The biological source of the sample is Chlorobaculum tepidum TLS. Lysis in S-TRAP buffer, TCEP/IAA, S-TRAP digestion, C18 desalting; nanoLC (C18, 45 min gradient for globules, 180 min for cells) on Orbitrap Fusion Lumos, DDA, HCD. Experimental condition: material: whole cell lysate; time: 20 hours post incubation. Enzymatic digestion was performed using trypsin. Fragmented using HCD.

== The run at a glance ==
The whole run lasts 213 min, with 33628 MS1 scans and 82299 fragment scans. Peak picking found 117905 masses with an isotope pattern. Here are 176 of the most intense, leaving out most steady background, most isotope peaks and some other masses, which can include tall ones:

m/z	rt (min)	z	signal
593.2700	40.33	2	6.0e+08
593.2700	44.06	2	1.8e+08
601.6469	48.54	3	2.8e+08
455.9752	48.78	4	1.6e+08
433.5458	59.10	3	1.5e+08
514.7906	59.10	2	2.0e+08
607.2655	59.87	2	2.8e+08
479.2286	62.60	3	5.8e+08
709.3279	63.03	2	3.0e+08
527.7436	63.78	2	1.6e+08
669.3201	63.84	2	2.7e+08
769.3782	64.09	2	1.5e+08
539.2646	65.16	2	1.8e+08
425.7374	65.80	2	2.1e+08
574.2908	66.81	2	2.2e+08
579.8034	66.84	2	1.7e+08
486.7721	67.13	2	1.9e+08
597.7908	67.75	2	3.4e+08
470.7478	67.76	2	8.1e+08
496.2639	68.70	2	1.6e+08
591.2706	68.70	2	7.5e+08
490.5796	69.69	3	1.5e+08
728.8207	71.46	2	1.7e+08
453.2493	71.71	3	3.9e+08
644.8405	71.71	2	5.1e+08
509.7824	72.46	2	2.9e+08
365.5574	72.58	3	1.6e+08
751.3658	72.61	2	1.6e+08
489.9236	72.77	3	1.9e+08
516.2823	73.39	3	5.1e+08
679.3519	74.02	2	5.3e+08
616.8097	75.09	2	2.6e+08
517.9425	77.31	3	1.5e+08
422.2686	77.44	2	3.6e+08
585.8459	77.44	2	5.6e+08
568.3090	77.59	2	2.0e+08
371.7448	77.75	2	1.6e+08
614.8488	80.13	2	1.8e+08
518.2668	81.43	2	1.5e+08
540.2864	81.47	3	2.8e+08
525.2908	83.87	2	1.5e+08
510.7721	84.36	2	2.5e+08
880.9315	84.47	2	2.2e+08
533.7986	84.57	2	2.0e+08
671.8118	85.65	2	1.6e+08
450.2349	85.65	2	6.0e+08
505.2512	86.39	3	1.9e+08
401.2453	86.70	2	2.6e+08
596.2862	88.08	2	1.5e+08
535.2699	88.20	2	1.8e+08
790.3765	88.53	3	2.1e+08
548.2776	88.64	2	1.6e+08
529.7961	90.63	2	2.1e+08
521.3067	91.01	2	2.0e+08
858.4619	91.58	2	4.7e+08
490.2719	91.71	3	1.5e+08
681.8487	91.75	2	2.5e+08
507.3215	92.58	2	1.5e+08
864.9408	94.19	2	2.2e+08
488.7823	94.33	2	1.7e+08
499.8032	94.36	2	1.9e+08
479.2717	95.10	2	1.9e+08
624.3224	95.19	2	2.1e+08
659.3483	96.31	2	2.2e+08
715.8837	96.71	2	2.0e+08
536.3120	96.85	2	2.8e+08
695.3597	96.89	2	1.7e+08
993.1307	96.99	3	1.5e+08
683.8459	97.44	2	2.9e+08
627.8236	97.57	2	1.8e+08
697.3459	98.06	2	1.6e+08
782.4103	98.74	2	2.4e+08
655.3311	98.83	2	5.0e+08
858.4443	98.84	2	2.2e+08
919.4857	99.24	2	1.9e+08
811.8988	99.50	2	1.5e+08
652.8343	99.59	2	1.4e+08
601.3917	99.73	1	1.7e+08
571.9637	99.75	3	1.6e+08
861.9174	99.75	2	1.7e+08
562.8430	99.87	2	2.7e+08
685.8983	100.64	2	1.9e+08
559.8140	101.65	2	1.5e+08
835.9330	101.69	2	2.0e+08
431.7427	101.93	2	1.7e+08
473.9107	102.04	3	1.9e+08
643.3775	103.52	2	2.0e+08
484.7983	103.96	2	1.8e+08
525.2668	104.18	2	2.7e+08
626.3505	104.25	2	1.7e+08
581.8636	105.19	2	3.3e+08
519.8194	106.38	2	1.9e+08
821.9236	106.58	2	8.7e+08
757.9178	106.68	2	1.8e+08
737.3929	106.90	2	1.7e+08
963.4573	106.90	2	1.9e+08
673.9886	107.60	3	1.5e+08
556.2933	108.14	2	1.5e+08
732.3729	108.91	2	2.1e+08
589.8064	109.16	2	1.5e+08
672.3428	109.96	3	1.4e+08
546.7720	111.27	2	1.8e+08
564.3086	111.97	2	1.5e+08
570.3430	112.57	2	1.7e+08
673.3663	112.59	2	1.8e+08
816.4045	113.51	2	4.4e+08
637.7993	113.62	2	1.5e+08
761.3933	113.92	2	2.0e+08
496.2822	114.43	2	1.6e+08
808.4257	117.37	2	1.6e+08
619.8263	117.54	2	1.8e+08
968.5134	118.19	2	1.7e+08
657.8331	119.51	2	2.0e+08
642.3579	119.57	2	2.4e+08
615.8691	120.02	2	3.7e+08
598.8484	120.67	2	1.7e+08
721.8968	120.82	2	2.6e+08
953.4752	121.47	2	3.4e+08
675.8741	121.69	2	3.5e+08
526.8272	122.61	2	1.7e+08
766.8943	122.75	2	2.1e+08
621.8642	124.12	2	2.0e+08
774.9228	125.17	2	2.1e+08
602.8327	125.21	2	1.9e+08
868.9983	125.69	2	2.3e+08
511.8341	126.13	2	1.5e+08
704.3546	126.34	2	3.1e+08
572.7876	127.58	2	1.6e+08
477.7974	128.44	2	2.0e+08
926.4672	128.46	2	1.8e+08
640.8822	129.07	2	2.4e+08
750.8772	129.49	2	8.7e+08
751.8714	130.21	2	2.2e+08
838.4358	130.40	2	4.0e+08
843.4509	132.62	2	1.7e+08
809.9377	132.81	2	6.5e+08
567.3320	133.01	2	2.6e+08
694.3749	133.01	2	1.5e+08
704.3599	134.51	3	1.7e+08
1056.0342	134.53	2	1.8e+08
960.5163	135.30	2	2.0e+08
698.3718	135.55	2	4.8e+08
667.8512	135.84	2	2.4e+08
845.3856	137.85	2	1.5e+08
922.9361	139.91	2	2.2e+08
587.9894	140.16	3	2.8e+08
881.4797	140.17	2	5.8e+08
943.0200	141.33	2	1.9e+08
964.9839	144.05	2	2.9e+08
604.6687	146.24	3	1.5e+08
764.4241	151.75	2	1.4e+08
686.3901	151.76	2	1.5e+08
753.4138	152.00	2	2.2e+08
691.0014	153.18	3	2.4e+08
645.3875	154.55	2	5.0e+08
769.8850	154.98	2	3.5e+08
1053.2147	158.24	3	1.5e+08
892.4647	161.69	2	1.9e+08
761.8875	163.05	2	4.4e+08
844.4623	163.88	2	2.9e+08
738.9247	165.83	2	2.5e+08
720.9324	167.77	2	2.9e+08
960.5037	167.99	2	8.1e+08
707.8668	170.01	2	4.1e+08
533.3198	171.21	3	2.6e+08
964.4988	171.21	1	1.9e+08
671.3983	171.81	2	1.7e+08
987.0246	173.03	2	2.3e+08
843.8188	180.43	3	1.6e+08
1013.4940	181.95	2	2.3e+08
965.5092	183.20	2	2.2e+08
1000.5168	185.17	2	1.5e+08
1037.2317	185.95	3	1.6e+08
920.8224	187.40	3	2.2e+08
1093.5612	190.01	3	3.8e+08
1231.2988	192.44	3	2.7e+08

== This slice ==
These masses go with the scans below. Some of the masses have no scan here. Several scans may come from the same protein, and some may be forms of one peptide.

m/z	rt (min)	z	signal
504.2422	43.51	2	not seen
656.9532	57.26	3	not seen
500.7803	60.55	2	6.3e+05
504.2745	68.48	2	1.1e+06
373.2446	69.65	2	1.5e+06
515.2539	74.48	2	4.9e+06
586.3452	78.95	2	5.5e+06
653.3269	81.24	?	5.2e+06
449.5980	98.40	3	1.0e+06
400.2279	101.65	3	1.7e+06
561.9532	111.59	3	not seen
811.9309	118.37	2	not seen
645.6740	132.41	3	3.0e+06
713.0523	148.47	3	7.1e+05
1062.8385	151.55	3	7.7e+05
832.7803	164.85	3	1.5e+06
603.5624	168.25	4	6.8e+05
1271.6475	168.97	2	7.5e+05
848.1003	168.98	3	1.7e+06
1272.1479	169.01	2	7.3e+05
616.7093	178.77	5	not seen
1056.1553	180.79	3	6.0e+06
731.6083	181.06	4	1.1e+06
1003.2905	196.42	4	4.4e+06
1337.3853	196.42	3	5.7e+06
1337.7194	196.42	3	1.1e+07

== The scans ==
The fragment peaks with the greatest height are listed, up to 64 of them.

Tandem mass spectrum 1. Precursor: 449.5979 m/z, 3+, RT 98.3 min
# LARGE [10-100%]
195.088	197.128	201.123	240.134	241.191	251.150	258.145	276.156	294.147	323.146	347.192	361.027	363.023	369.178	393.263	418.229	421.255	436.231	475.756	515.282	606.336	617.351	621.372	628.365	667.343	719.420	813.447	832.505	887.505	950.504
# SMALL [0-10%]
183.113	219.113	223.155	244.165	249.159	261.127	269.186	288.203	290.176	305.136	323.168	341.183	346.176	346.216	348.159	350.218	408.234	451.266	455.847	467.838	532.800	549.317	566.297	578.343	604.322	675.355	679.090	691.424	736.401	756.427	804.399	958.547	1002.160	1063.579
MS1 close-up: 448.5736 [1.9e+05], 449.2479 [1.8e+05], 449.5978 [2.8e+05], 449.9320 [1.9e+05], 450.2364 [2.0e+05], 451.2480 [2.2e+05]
Labelled peaks: y2 +EK = 276.156, y3 +A = 347.192, y4 +A = 418.229, y5 +P = 515.282, y5(2+) = 258.145, y6 +L = 628.365, y7 +Q = 756.427, y8 +G = 813.447, y9 +H = 950.504, y9(2+) = 475.756, y12(2+) +GLI = 617.351, b7 = 719.420, b8 +L = 832.505, a7 = 691.424, HG internal = 195.088, IH-CO internal = 223.155, PAA internal = 240.134, IH internal = 251.150, HGQ internal = 323.146, PAAE internal = 369.178, GLIH internal = 421.255, IHGQ internal = 436.231
Candidates: {"LGLIHGQLPAAEK": "99%"}

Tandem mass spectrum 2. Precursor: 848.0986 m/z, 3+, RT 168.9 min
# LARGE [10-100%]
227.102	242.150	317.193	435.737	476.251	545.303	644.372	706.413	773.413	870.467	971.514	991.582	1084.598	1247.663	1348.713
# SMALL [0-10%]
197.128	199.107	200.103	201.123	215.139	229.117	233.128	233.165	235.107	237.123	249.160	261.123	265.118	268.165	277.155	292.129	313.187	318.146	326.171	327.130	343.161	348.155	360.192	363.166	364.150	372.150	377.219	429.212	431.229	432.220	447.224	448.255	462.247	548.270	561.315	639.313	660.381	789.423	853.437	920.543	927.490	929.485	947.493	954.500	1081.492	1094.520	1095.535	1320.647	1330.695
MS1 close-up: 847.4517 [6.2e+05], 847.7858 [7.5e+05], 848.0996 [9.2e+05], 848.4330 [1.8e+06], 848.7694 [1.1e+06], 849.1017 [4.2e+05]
Labelled peaks: y3 +AAR = 317.193, y4 +D = 432.220, y5 +L = 545.303, y6 +V = 644.372, y7 +E = 773.413, y8 +P = 870.467, y8(2+) = 435.737, y9 +T = 971.514, y10 +I = 1084.598, y11 +Y = 1247.663, y12 +T = 1348.713, b3 +GAL = 242.150, b5 +YA = 476.251, b6 +Y = 639.313, b11 = 1081.492, y8-NH3 = 853.437, y12-H2O = 1330.695, a5 = 448.255, IT-H2O internal = 197.128, TP internal = 199.107, EV-CO internal = 201.123, IT internal = 215.139, PE internal = 227.102, EV internal = 229.117, YA internal = 235.107, TY-CO internal = 237.123, LY-CO internal = 249.160, TY internal = 265.118, LY internal = 277.155, PEV internal = 326.171, YAE internal = 364.150, EANG internal = 372.150
Candidates: {"GALYAYAEANGITYITPEVLDAAR": "99%"}
Apparently also in the isolation window: NPLHVVESAM[+15.9949]VGADIATIPYSVIK, charge 3, m/z 847.45; its peaks: b4 = 462.247, b5 = 561.315, b6 = 660.381, y6 = 706.413, b7 = 789.423, y8 = 920.543, b9 = 947.493, y9 = 991.582

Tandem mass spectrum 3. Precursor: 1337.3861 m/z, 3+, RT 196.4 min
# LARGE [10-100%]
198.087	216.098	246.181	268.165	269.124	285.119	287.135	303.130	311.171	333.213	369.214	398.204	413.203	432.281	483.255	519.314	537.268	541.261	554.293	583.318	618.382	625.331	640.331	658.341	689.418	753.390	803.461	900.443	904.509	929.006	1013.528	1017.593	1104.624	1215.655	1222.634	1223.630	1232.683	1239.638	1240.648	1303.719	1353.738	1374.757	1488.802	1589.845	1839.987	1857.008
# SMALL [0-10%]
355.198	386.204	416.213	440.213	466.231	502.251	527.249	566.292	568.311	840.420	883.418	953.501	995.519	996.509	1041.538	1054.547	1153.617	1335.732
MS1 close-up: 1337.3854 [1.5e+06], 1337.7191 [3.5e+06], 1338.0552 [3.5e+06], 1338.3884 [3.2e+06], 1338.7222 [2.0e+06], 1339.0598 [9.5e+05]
Labelled peaks: y2 +VK = 246.181, y3 +S = 333.213, y4 +V = 432.281, y5 +S = 519.314, y6 +V = 618.382, y7 +A = 689.418, y8 +N = 803.461, y9 +T = 904.509, y10 +L = 1017.593, y11 +S = 1104.624, y12 +Q = 1232.683, y13 +A = 1303.719, y14 +A = 1374.757, y15 +N = 1488.802, y16 +T = 1589.845, y19 +PAV = 1857.008, y19(2+) = 929.006, b5 = 502.251, b7 +GV = 658.341, b9 +NQ = 900.443, b10 +L = 1013.528, b12 +NL = 1240.648, b13 +I = 1353.738, y12-NH3 = 1215.655, y19-NH3 = 1839.987, b4-H2O = 413.203, b6-H2O = 541.261, b7-H2O = 640.331, b9-NH3 = 883.418, b10-H2O = 995.519, b12-H2O = 1222.634, b12-NH3 = 1223.630, b13-H2O = 1335.732, NT-H2O internal = 198.087, NT internal = 216.098, AVP internal = 268.165, QSA-H2O internal = 269.124, SNT-H2O internal = 285.119, QSA internal = 287.135, SNT internal = 303.130, SAVP internal = 355.198, PAVT internal = 369.214, QSAV internal = 386.204, ISNT internal = 416.213, PAVTN internal = 483.255, PAVTNA internal = 554.293
Candidates: {"SITEAGVNQLNLISNTIQSAVPAVTNAAQSLTNAVSVSVK": "99%"}

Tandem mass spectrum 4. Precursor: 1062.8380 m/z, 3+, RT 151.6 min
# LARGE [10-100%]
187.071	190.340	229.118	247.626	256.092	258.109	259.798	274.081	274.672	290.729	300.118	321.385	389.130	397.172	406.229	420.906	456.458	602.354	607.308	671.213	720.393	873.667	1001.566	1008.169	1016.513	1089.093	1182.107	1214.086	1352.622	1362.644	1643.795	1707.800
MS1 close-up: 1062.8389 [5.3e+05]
Labelled peaks: y4 = 406.229, y6 +PV = 602.354, y15 = 1707.800, y22(2+) = 1214.086, y22-CH4SO(2+) = 1182.107
Candidates: {"SDIDAADAPPSDPLLPAIHYDFDM[+15.9949]PVSATK picked at isotope +1": "60%", "none of these": "40%"}

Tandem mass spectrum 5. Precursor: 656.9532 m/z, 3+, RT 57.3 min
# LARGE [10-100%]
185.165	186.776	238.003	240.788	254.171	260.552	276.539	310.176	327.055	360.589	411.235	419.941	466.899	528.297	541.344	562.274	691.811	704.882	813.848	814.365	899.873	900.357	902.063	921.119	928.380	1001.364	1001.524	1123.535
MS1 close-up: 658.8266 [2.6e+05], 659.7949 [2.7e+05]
Labelled peaks: y2 +YK = 310.176, y9 = 1123.535, y9(2+) = 562.274, y12(2+) +SGD = 691.811, y14(2+) +DE = 813.848, y16(2+) +GD = 899.873, y17(2+) +G = 928.380
Candidates: {"LGGDDESGDGQRDDELYK": "90%"}

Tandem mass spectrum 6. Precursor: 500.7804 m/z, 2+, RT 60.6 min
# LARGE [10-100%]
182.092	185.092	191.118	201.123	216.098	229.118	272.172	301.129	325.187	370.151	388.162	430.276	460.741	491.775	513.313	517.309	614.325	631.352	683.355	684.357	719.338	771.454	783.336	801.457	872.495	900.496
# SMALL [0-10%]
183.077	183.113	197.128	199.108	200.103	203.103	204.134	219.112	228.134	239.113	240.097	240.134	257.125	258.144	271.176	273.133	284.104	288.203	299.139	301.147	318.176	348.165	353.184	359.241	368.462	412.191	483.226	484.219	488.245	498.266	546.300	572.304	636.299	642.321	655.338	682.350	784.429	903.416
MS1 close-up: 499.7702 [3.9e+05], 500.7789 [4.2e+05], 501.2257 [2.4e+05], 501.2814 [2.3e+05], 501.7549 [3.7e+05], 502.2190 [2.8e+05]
Labelled peaks: y2 +LR = 288.203, y3 +A = 359.241, y4 +A = 430.276, y5 +S = 517.309, y6 +N = 631.352, y8 +GL = 801.457, y9 +A = 872.495, b2 +QA = 200.103, b3 +G = 257.125, b7 = 642.321, y2-NH3 = 271.176, y6-NH3 = 614.325, y8-NH3 = 784.429, b2-H2O = 182.092, b2-NH3 = 183.077, b3-H2O = 239.113, b3-NH3 = 240.097, b4-NH3 = 353.184, p-H2O(2+) = 491.775, LN internal = 228.134
Candidates: {"QAGLNSAALR": "99%"}

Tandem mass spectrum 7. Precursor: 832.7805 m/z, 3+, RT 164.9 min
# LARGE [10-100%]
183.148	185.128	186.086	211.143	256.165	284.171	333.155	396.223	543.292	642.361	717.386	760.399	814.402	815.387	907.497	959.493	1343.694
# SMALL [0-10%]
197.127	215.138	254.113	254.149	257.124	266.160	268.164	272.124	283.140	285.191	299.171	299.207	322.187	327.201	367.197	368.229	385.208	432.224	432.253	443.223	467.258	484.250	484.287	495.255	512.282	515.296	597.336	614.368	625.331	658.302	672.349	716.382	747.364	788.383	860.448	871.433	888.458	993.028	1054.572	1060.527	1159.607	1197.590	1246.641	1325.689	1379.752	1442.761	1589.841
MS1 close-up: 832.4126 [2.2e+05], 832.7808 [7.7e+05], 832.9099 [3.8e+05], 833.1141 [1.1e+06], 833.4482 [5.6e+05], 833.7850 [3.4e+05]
Labelled peaks: y2 +HK = 284.171, y4 +AE = 484.250, y5 +I = 597.336, y5(2+) = 299.171, y6 +Y = 760.399, y7 +Q = 888.458, y8 +A = 959.493, y10 +SI = 1159.607, y11 +S = 1246.641, y12 +P = 1343.694, y12(2+) = 672.349, y13 +V = 1442.761, y14 +F = 1589.841, y18(2+) = 993.028, b2 +LA = 185.128, b3 +A = 256.165, b4 +A = 327.201, b6 +GQ = 512.282, b10 = 907.497, b11 +F = 1054.572, y2-H2O = 266.160, y7-NH3 = 871.433, y12-H2O = 1325.689, b6-NH3 = 495.255, a4 = 299.207, a6 = 484.287, PI-CO internal = 183.148, GQ internal = 186.086, VP internal = 197.127, PI internal = 211.143, PSS-H2O internal = 254.113, AGQ internal = 257.124, PIG internal = 268.164, PSS internal = 272.124, GQP internal = 283.140, GQF internal = 333.155, PSSI internal = 385.208, GQPI internal = 396.223, GQFV internal = 432.224, PIGQF internal = 543.292, PIGQFV internal = 642.361
Candidates: {"LAAAGQPIGQFVPSSIAQYIAEHK": "99%"}

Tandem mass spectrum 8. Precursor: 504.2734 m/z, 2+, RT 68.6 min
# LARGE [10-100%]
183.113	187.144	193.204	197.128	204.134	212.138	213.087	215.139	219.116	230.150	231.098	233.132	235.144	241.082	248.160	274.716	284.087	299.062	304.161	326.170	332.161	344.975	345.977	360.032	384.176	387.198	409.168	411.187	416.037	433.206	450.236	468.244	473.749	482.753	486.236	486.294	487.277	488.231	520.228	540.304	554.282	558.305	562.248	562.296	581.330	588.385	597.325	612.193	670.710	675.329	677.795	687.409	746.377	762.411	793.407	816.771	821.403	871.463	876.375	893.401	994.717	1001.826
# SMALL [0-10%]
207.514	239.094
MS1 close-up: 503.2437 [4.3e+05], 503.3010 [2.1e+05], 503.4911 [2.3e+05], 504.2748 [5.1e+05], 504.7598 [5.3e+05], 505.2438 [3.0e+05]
Labelled peaks: nothing assigned
Candidates: not identified

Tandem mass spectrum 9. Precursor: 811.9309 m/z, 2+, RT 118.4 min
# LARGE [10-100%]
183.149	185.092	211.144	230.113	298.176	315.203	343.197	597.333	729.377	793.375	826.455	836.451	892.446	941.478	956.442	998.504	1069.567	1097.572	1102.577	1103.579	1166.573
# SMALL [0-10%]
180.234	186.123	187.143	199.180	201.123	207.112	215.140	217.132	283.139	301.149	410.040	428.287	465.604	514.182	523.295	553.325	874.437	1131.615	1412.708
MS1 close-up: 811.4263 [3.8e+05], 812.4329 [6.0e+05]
Labelled peaks: y7 = 793.375, y8 +Y = 956.442, y10 +PI = 1166.573, b3 +TGA = 230.113, b4 +I = 343.197, y7-CH4SO = 729.377, y8-CH4SO = 892.446, y10-CH4SO = 1102.577, a4 = 315.203, y10-CH4SO 13C = 1103.579
Candidates: {"TGAIIPIYPTTEAM[+15.9949]K picked at isotope +1": "90%"}

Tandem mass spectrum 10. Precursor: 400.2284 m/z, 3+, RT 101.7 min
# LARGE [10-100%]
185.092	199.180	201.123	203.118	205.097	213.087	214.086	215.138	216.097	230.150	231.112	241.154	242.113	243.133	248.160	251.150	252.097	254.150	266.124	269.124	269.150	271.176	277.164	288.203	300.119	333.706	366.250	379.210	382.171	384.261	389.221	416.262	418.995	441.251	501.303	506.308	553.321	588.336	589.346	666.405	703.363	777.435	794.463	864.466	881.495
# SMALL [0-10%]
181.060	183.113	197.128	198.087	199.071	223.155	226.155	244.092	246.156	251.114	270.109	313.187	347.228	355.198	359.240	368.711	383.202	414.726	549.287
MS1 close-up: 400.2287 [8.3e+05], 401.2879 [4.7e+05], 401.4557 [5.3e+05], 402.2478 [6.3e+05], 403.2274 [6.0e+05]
Labelled peaks: y2 +LR = 288.203, y3 +Q = 416.262, y4 +H = 553.321, y4(2+) = 277.164, y5 +L = 666.405, y5(2+) = 333.706, y6 +Q = 794.463, y7 +S = 881.495, y7(2+) = 441.251, b2 +FG = 205.097, y2-NH3 = 271.176, y6-NH3 = 777.435, y6-NH3(2+) = 389.221, y7-NH3 = 864.466, b7-H2O(2+) = 383.202, QLH internal = 379.210
Candidates: {"FGISQLHQLR": "99%"}

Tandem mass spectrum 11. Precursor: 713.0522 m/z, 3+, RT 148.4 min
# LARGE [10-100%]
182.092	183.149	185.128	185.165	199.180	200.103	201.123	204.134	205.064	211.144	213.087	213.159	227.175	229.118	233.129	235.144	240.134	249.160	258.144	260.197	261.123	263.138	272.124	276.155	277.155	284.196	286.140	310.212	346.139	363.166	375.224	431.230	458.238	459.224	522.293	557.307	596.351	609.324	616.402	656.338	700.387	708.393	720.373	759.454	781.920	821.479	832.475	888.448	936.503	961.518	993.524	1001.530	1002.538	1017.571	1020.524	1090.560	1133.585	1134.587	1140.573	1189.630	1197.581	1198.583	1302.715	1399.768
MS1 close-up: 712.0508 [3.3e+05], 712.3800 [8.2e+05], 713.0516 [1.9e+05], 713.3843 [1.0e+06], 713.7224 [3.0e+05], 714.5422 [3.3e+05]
Labelled peaks: y2 +LK = 260.197, y3 +D = 375.224, y5 +KI = 616.402, y7 +SE = 832.475, y8 +E = 961.518, y9 +E = 1090.560, y10 +V = 1189.630, y11 +L = 1302.715, y12 +P = 1399.768, y12(2+) = 700.387, y13(2+) +Y = 781.920, b2 +QA = 200.103, b3 +Y = 363.166, b2-H2O = 182.092, b3-NH3 = 346.139, b4-H2O = 458.238, b4-NH3 = 459.224, b5-H2O = 557.307, b6-H2O = 720.373, PLV internal = 310.212
Candidates: {"QAYIVYPLVEESEKIDLK": "99%"}
Apparently also in the isolation window: ILGM[+15.9949]GDIVSFVEK, charge 2, m/z 712.38; its peaks: b2 = 227.175, y2 = 276.155, b3 = 284.196, b4 = 431.230, y4 = 522.293, y5 = 609.324, y6 = 708.393, y7 = 821.479, y8 = 936.503, y9 = 993.524, y11 = 1197.581

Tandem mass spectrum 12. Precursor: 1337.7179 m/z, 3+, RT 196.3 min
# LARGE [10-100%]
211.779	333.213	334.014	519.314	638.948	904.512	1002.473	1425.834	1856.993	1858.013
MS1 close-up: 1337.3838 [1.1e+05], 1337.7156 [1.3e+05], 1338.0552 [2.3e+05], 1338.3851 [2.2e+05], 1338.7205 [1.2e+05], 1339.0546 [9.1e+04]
Labelled peaks: y3 +SVK = 333.213, y5 +SV = 519.314, y9 = 904.512, y19 = 1856.993
Candidates: {"SITEAGVNQLNLISNTIQSAVPAVTNAAQSLTNAVSVSVK picked at isotope +1": "45%", "none of these": "55%"}

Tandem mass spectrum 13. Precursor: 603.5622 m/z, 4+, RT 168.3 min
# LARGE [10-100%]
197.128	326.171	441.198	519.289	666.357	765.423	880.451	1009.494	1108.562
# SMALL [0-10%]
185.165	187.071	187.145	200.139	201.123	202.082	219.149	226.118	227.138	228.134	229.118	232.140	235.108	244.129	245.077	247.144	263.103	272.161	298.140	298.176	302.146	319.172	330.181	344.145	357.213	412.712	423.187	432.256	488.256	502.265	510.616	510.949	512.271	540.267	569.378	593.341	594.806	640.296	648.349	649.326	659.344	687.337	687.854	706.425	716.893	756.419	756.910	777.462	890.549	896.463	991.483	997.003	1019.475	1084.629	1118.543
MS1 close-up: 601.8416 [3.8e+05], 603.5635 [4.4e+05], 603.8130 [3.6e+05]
Labelled peaks: y5 = 593.341, y6 +L = 706.425, y7 +A = 777.462, y8 +L = 890.549, y10 +GH = 1084.629, y13(2+) +PHN = 716.893, y14(2+) +P = 765.423, y14(3+) = 510.616, y16(2+) +FD = 896.463, y19(2+) +GGS = 997.003, b3 +TAV = 272.161, y14-H2O(2+) = 756.419, y14-NH3(2+) = 756.910, y14(3+) 13C = 510.949
Candidates: {"TAVFGGSFDPPHNGHLALSLFAR": "90%"}

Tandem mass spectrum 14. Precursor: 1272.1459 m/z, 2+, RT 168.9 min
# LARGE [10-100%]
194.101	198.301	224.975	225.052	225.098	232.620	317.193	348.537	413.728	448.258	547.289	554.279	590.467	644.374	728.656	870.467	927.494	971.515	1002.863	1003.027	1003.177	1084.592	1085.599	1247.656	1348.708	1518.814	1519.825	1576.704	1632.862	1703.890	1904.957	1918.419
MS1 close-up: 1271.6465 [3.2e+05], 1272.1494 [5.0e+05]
Labelled peaks: y3 +AAR = 317.193, y6 +VLD = 644.374, y8 +PE = 870.467, y9 +T = 971.515, y10 +I = 1084.592, y11 +Y = 1247.656, y12 +T = 1348.708, y14 +GI = 1518.814, y15 +N = 1632.862, y16 +A = 1703.890, PEVLD internal = 554.279, y10 13C = 1085.599, y14 13C = 1519.825
Candidates: {"GALYAYAEANGITYITPEVLDAAR picked at isotope +1": "90%"}

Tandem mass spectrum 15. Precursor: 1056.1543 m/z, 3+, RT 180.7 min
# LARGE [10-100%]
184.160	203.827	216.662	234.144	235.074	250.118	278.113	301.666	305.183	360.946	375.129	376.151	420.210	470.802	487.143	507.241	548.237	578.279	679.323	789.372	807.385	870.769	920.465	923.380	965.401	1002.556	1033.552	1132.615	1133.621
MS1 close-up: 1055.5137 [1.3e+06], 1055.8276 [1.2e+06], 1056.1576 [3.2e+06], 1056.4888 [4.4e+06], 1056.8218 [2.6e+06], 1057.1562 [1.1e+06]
Labelled peaks: nothing assigned
Candidates: none found
Part of the spectrum fits: NYNGFVEGTPYDAM[+15.9949]SLEEVIIQTASDASK, charge 3, m/z 1055.82; its peaks: y2 = 234.144, b2 = 278.113, y3 = 305.183, y4 = 420.210, y5 = 507.241, y6 = 578.279, y7 = 679.323, y8 = 807.385, y9 = 920.465, y10 = 1033.552, y11 = 1132.615

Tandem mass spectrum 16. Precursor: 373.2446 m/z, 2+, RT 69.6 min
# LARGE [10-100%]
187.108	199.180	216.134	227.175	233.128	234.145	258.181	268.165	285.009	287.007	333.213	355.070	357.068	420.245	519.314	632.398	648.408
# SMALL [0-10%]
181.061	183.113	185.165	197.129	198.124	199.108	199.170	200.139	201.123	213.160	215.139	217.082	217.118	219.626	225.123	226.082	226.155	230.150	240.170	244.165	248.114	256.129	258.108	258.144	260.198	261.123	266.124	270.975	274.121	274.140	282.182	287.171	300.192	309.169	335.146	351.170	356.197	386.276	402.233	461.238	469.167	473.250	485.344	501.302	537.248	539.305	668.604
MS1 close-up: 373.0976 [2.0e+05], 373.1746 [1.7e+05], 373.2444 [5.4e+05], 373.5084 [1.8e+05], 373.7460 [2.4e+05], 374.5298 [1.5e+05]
Labelled peaks: y2 +SK = 234.145, y3 +V = 333.213, y4 +S = 420.245, y5 +V = 519.314, y6 +I = 632.398, b2 +LI = 227.175, y2-H2O = 216.134, y2-NH3 = 217.118, y4-H2O = 402.233, y5-H2O = 501.302, a2 = 199.180, IV-CO internal = 185.165, VS internal = 187.108, IV internal = 213.160, SVS-H2O internal = 256.129, SVS internal = 274.140, IVS-H2O internal = 282.182, IVS internal = 300.192
Candidates: {"LIVSVSK": "99%"}

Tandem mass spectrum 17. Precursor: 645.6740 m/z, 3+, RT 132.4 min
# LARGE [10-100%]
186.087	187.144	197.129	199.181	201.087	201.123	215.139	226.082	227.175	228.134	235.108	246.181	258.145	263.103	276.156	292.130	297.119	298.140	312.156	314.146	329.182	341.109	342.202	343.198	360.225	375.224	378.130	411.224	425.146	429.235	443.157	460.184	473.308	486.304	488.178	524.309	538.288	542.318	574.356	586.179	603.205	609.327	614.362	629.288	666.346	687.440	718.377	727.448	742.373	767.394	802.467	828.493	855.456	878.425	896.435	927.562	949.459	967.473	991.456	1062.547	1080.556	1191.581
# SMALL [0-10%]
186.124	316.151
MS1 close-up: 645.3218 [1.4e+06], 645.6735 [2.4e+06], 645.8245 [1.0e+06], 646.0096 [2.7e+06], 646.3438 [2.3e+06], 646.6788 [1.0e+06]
Labelled peaks: y2 +EK = 276.156, y3 +V = 375.224, y4 +Y = 538.288, y5 +A = 609.327, y6 +G = 666.346, y7 +T = 767.394, y8 +E = 896.435, y9 +A = 967.473, y10 +L = 1080.556, b2 +LI = 227.175, b3 +D = 342.202, b4 +S = 429.235, b5 +I = 542.318, b8 +GQQ = 855.456, y2-H2O = 258.145, y8-H2O = 878.425, y9-H2O = 949.459, y10-H2O = 1062.547, y11-NH3 = 1191.581, b4-H2O = 411.224, b5-H2O = 524.309, a2 = 199.181, GQ internal = 186.087, AE internal = 201.087, SI internal = 201.123, AY internal = 235.108, GAY internal = 292.130, IDS-H2O internal = 298.140, GQQ internal = 314.146, IDS internal = 316.151
Candidates: {"LIDSIGQQLAETGAYVEK": "99%"}

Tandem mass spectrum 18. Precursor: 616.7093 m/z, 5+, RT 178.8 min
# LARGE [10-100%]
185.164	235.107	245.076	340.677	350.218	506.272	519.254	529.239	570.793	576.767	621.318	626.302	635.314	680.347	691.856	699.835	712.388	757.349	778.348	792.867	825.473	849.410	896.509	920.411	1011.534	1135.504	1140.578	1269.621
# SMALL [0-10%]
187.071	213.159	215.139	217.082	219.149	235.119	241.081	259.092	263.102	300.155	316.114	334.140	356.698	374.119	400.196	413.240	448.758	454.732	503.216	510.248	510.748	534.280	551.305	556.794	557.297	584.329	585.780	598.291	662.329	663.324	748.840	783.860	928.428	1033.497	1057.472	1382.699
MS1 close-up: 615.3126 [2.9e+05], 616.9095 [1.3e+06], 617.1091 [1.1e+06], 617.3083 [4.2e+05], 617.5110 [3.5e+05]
Labelled peaks: y4 = 551.305, y5 +E = 680.347, y5(2+) = 340.677, y7(2+) +ID = 454.732, y8(2+) +E = 519.254, y9(2+) +D = 576.767, y10(2+) +V = 626.302, y11(2+) +F = 699.835, y12(2+) +D = 757.349, y13(2+) +A = 792.867, y14(2+) +I = 849.410, b2 +VI = 213.159, b3 +H = 350.218, b5 +PH = 584.329, b6 +Q = 712.388, b6(2+) = 356.698, b7 +I = 825.473, b7(2+) = 413.240, b8 +A = 896.509, b8(2+) = 448.758, b9 +D = 1011.534, b9(2+) = 506.272, b10 +E = 1140.578, b10(2+) = 570.793, b11 +E = 1269.621, b11(2+) = 635.314, b12 +I = 1382.699, b12(2+) = 691.856, y4-NH3 = 534.280, y5-NH3 = 663.324, y6-NH3 = 778.348, y8-H2O(2+) = 510.248, y9-NH3 = 1135.504, y12-NH3(2+) = 748.840, y13-H2O(2+) = 783.860, a2 = 185.164, AD internal = 187.071, DE-CO internal = 217.082, DF-CO internal = 235.107, HP internal = 235.119, EE-H2O internal = 241.081, DE internal = 245.076, EE internal = 259.092, DF internal = 263.102, IAD internal = 300.155, ADE internal = 316.114, ADF internal = 334.140, DEE internal = 374.119, PHQIAD internal = 662.329, y8-H2O(2+) 13C = 510.748
Candidates: {"VIHPHQIADEEIIADFVDEIDEGYRR": "99%"}

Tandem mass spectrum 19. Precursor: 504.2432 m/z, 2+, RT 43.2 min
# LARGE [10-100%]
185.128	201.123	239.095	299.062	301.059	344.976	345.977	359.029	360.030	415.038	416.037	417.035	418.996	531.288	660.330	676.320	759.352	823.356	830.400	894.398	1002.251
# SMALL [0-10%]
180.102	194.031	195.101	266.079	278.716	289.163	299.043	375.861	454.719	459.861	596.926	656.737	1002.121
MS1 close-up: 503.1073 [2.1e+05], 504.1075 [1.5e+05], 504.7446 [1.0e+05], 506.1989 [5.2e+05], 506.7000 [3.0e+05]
Labelled peaks: y2 +NR = 289.163, y4 +LE = 531.288, y5 +E = 660.330, y7 +SM[+15.9949] = 894.398, b2 +IS = 201.123, y7-CH4SO = 830.400
Candidates: {"ISM[+15.9949]ELENR": "90%"}

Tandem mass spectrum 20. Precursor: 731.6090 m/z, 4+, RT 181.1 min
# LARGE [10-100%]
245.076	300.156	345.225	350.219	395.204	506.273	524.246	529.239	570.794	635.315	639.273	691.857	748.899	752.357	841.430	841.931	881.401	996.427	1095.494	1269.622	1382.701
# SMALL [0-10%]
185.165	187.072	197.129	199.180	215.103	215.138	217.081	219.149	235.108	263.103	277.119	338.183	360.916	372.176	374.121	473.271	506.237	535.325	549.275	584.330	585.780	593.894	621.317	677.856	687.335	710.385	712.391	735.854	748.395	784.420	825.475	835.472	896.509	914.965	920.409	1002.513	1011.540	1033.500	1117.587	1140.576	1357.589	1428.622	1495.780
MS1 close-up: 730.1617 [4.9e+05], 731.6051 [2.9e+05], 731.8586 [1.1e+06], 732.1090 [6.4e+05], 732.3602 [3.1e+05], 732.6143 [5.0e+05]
Against scan 18, the neutral mass is about 156.10 Da lighter. Recurring here: scan 18's b9, b9(2+), b10, b10(2+), b11, b11(2+), b12 and b12(2+). Moved by the same mass: that scan's y4 to 395.204 (y3 here), y5 to 524.246 (y4 here).
Labelled peaks: y2 +YR = 338.183, y3 +G = 395.204, y4 +E = 524.246, y5 +D = 639.273, y6 +I = 752.357, y7 +E = 881.401, y8 +D = 996.427, y9 +V = 1095.494, y11 +DF = 1357.589, y12 +A = 1428.622, b3 +VIH = 350.219, b5 +PH = 584.330, b6 +Q = 712.391, b7 +I = 825.475, b8 +A = 896.509, b9 +D = 1011.540, b9(2+) = 506.273, b10 +E = 1140.576, b10(2+) = 570.794, b11 +E = 1269.622, b11(2+) = 635.315, b12 +I = 1382.701, b12(2+) = 691.857, b13 +I = 1495.780, b13(2+) = 748.395, b15(2+) +AD = 841.430, b16(2+) +F = 914.965, y4-H2O = 506.237, a2 = 185.165, AD internal = 187.072, VD internal = 215.103, DE-CO internal = 217.081, DF-CO internal = 235.108, DE internal = 245.076, DF internal = 263.103, IAD internal = 300.156, HPH internal = 372.176, DEE internal = 374.121, b15(2+) 13C = 841.931
Candidates: {"VIHPHQIADEEIIADFVDEIDEGYR": "99%"}

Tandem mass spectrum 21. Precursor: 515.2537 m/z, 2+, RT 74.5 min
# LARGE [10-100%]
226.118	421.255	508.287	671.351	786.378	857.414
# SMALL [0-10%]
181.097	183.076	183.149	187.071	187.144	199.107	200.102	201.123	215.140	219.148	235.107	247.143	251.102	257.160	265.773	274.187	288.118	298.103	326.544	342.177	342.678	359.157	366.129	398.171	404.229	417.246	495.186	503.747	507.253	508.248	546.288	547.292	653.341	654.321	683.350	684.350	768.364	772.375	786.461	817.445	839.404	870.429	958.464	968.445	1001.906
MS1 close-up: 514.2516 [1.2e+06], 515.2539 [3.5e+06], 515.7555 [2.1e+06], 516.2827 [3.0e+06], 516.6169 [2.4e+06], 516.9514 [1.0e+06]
Labelled peaks: y2 +VR = 274.187, y3 +F = 421.255, y4 +S = 508.287, y5 +Y = 671.351, y6 +D = 786.378, y7 +A = 857.414, y8 +T = 958.464, b4 = 359.157, y2-NH3 = 257.160, y3-NH3 = 404.229, y5-H2O = 653.341, y5-NH3 = 654.321, y6-H2O = 768.364, y7-H2O = 839.404, b3-H2O = 226.118, AD internal = 187.071, FV-CO internal = 219.148, SF internal = 235.107, FV internal = 247.143, YS internal = 251.102, TAD internal = 288.118, DYS internal = 366.129, YSF internal = 398.171
Candidates: {"ATADYSFVR": "99%"}

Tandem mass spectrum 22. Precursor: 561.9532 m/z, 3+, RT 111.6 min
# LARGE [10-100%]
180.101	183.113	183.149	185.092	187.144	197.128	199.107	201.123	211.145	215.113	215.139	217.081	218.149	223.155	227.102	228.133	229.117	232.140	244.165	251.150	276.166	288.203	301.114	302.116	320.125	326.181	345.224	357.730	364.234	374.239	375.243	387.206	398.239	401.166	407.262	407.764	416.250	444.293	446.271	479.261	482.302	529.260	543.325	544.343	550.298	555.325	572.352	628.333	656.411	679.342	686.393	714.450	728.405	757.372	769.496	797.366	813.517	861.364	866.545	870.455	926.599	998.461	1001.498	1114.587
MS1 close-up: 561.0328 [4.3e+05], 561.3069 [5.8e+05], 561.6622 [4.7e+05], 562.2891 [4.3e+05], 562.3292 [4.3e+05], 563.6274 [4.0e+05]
Labelled peaks: nothing assigned
Candidates: unknown

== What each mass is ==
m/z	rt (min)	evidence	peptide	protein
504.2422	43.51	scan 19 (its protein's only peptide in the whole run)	ISM[+15.9949]ELENR	Septum formation initiator family protein (Q8KG24) (rests on one peptide)
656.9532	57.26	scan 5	LGGDDESGDGQRDDELYK	recG
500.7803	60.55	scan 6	QAGLNSAALR	recG
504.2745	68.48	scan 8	unknown	-
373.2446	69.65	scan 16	LIVSVSK	nadD
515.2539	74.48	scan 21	ATADYSFVR	Protochlorophyllide oxidoreductase (Q8KCD9)
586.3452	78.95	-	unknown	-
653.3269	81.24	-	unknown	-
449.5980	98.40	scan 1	LGLIHGQLPAAEK	recG
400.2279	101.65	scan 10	FGISQLHQLR	recG
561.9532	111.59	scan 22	unknown	-
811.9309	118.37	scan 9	TGAIIPIYPTTEAM[+15.9949]K picked at isotope +1	recG
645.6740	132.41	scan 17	LIDSIGQQLAETGAYVEK	Protochlorophyllide oxidoreductase (Q8KCD9)
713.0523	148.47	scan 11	QAYIVYPLVEESEKIDLK	recG
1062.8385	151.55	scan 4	SDIDAADAPPSDPLLPAIHYDFDM[+15.9949]PVSATK picked at isotope +1 (uncertain)	nadD, if the peptide is right
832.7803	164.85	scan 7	LAAAGQPIGQFVPSSIAQYIAEHK	nadD
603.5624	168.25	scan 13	TAVFGGSFDPPHNGHLALSLFAR	nadD
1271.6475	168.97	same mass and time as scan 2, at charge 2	GALYAYAEANGITYITPEVLDAAR	Protochlorophyllide oxidoreductase (Q8KCD9)
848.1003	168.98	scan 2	GALYAYAEANGITYITPEVLDAAR	Protochlorophyllide oxidoreductase (Q8KCD9)
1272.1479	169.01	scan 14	GALYAYAEANGITYITPEVLDAAR picked at isotope +1	Protochlorophyllide oxidoreductase (Q8KCD9)
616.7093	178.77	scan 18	VIHPHQIADEEIIADFVDEIDEGYRR	Protochlorophyllide oxidoreductase (Q8KCD9)
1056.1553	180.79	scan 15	unknown	-
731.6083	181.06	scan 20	VIHPHQIADEEIIADFVDEIDEGYR	Protochlorophyllide oxidoreductase (Q8KCD9)
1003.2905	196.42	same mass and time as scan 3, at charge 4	SITEAGVNQLNLISNTIQSAVPAVTNAAQSLTNAVSVSVK	csmD
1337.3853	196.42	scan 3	SITEAGVNQLNLISNTIQSAVPAVTNAAQSLTNAVSVSVK	csmD
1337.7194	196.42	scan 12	SITEAGVNQLNLISNTIQSAVPAVTNAAQSLTNAVSVSVK picked at isotope +1 (only a guess)	csmD, if the peptide is right

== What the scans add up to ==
- Scans 1, 5, 6, 9, 10 and 11: 6 peptides of ATP-dependent DNA helicase RecG (recG, Q8KC51). These scans cover residues 134-176, 487-504, 523-535 and 576-585 of its 704 residues.
- Scans 2, 14, 17, 18, 20 and 21: 5 peptides of Protochlorophyllide oxidoreductase (CT1483, Q8KCD9). These scans cover residues 27-44, 49-57, 130-155 and 191-214 of its 220 residues.
- Scans 7, 13 and 16: 3 peptides of Probable nicotinate-nucleotide adenylyltransferase (nadD, Q8KGF2). These scans cover residues 3-25, 33-39 and 168-191 of its 195 residues. Scan 4 may belong here too.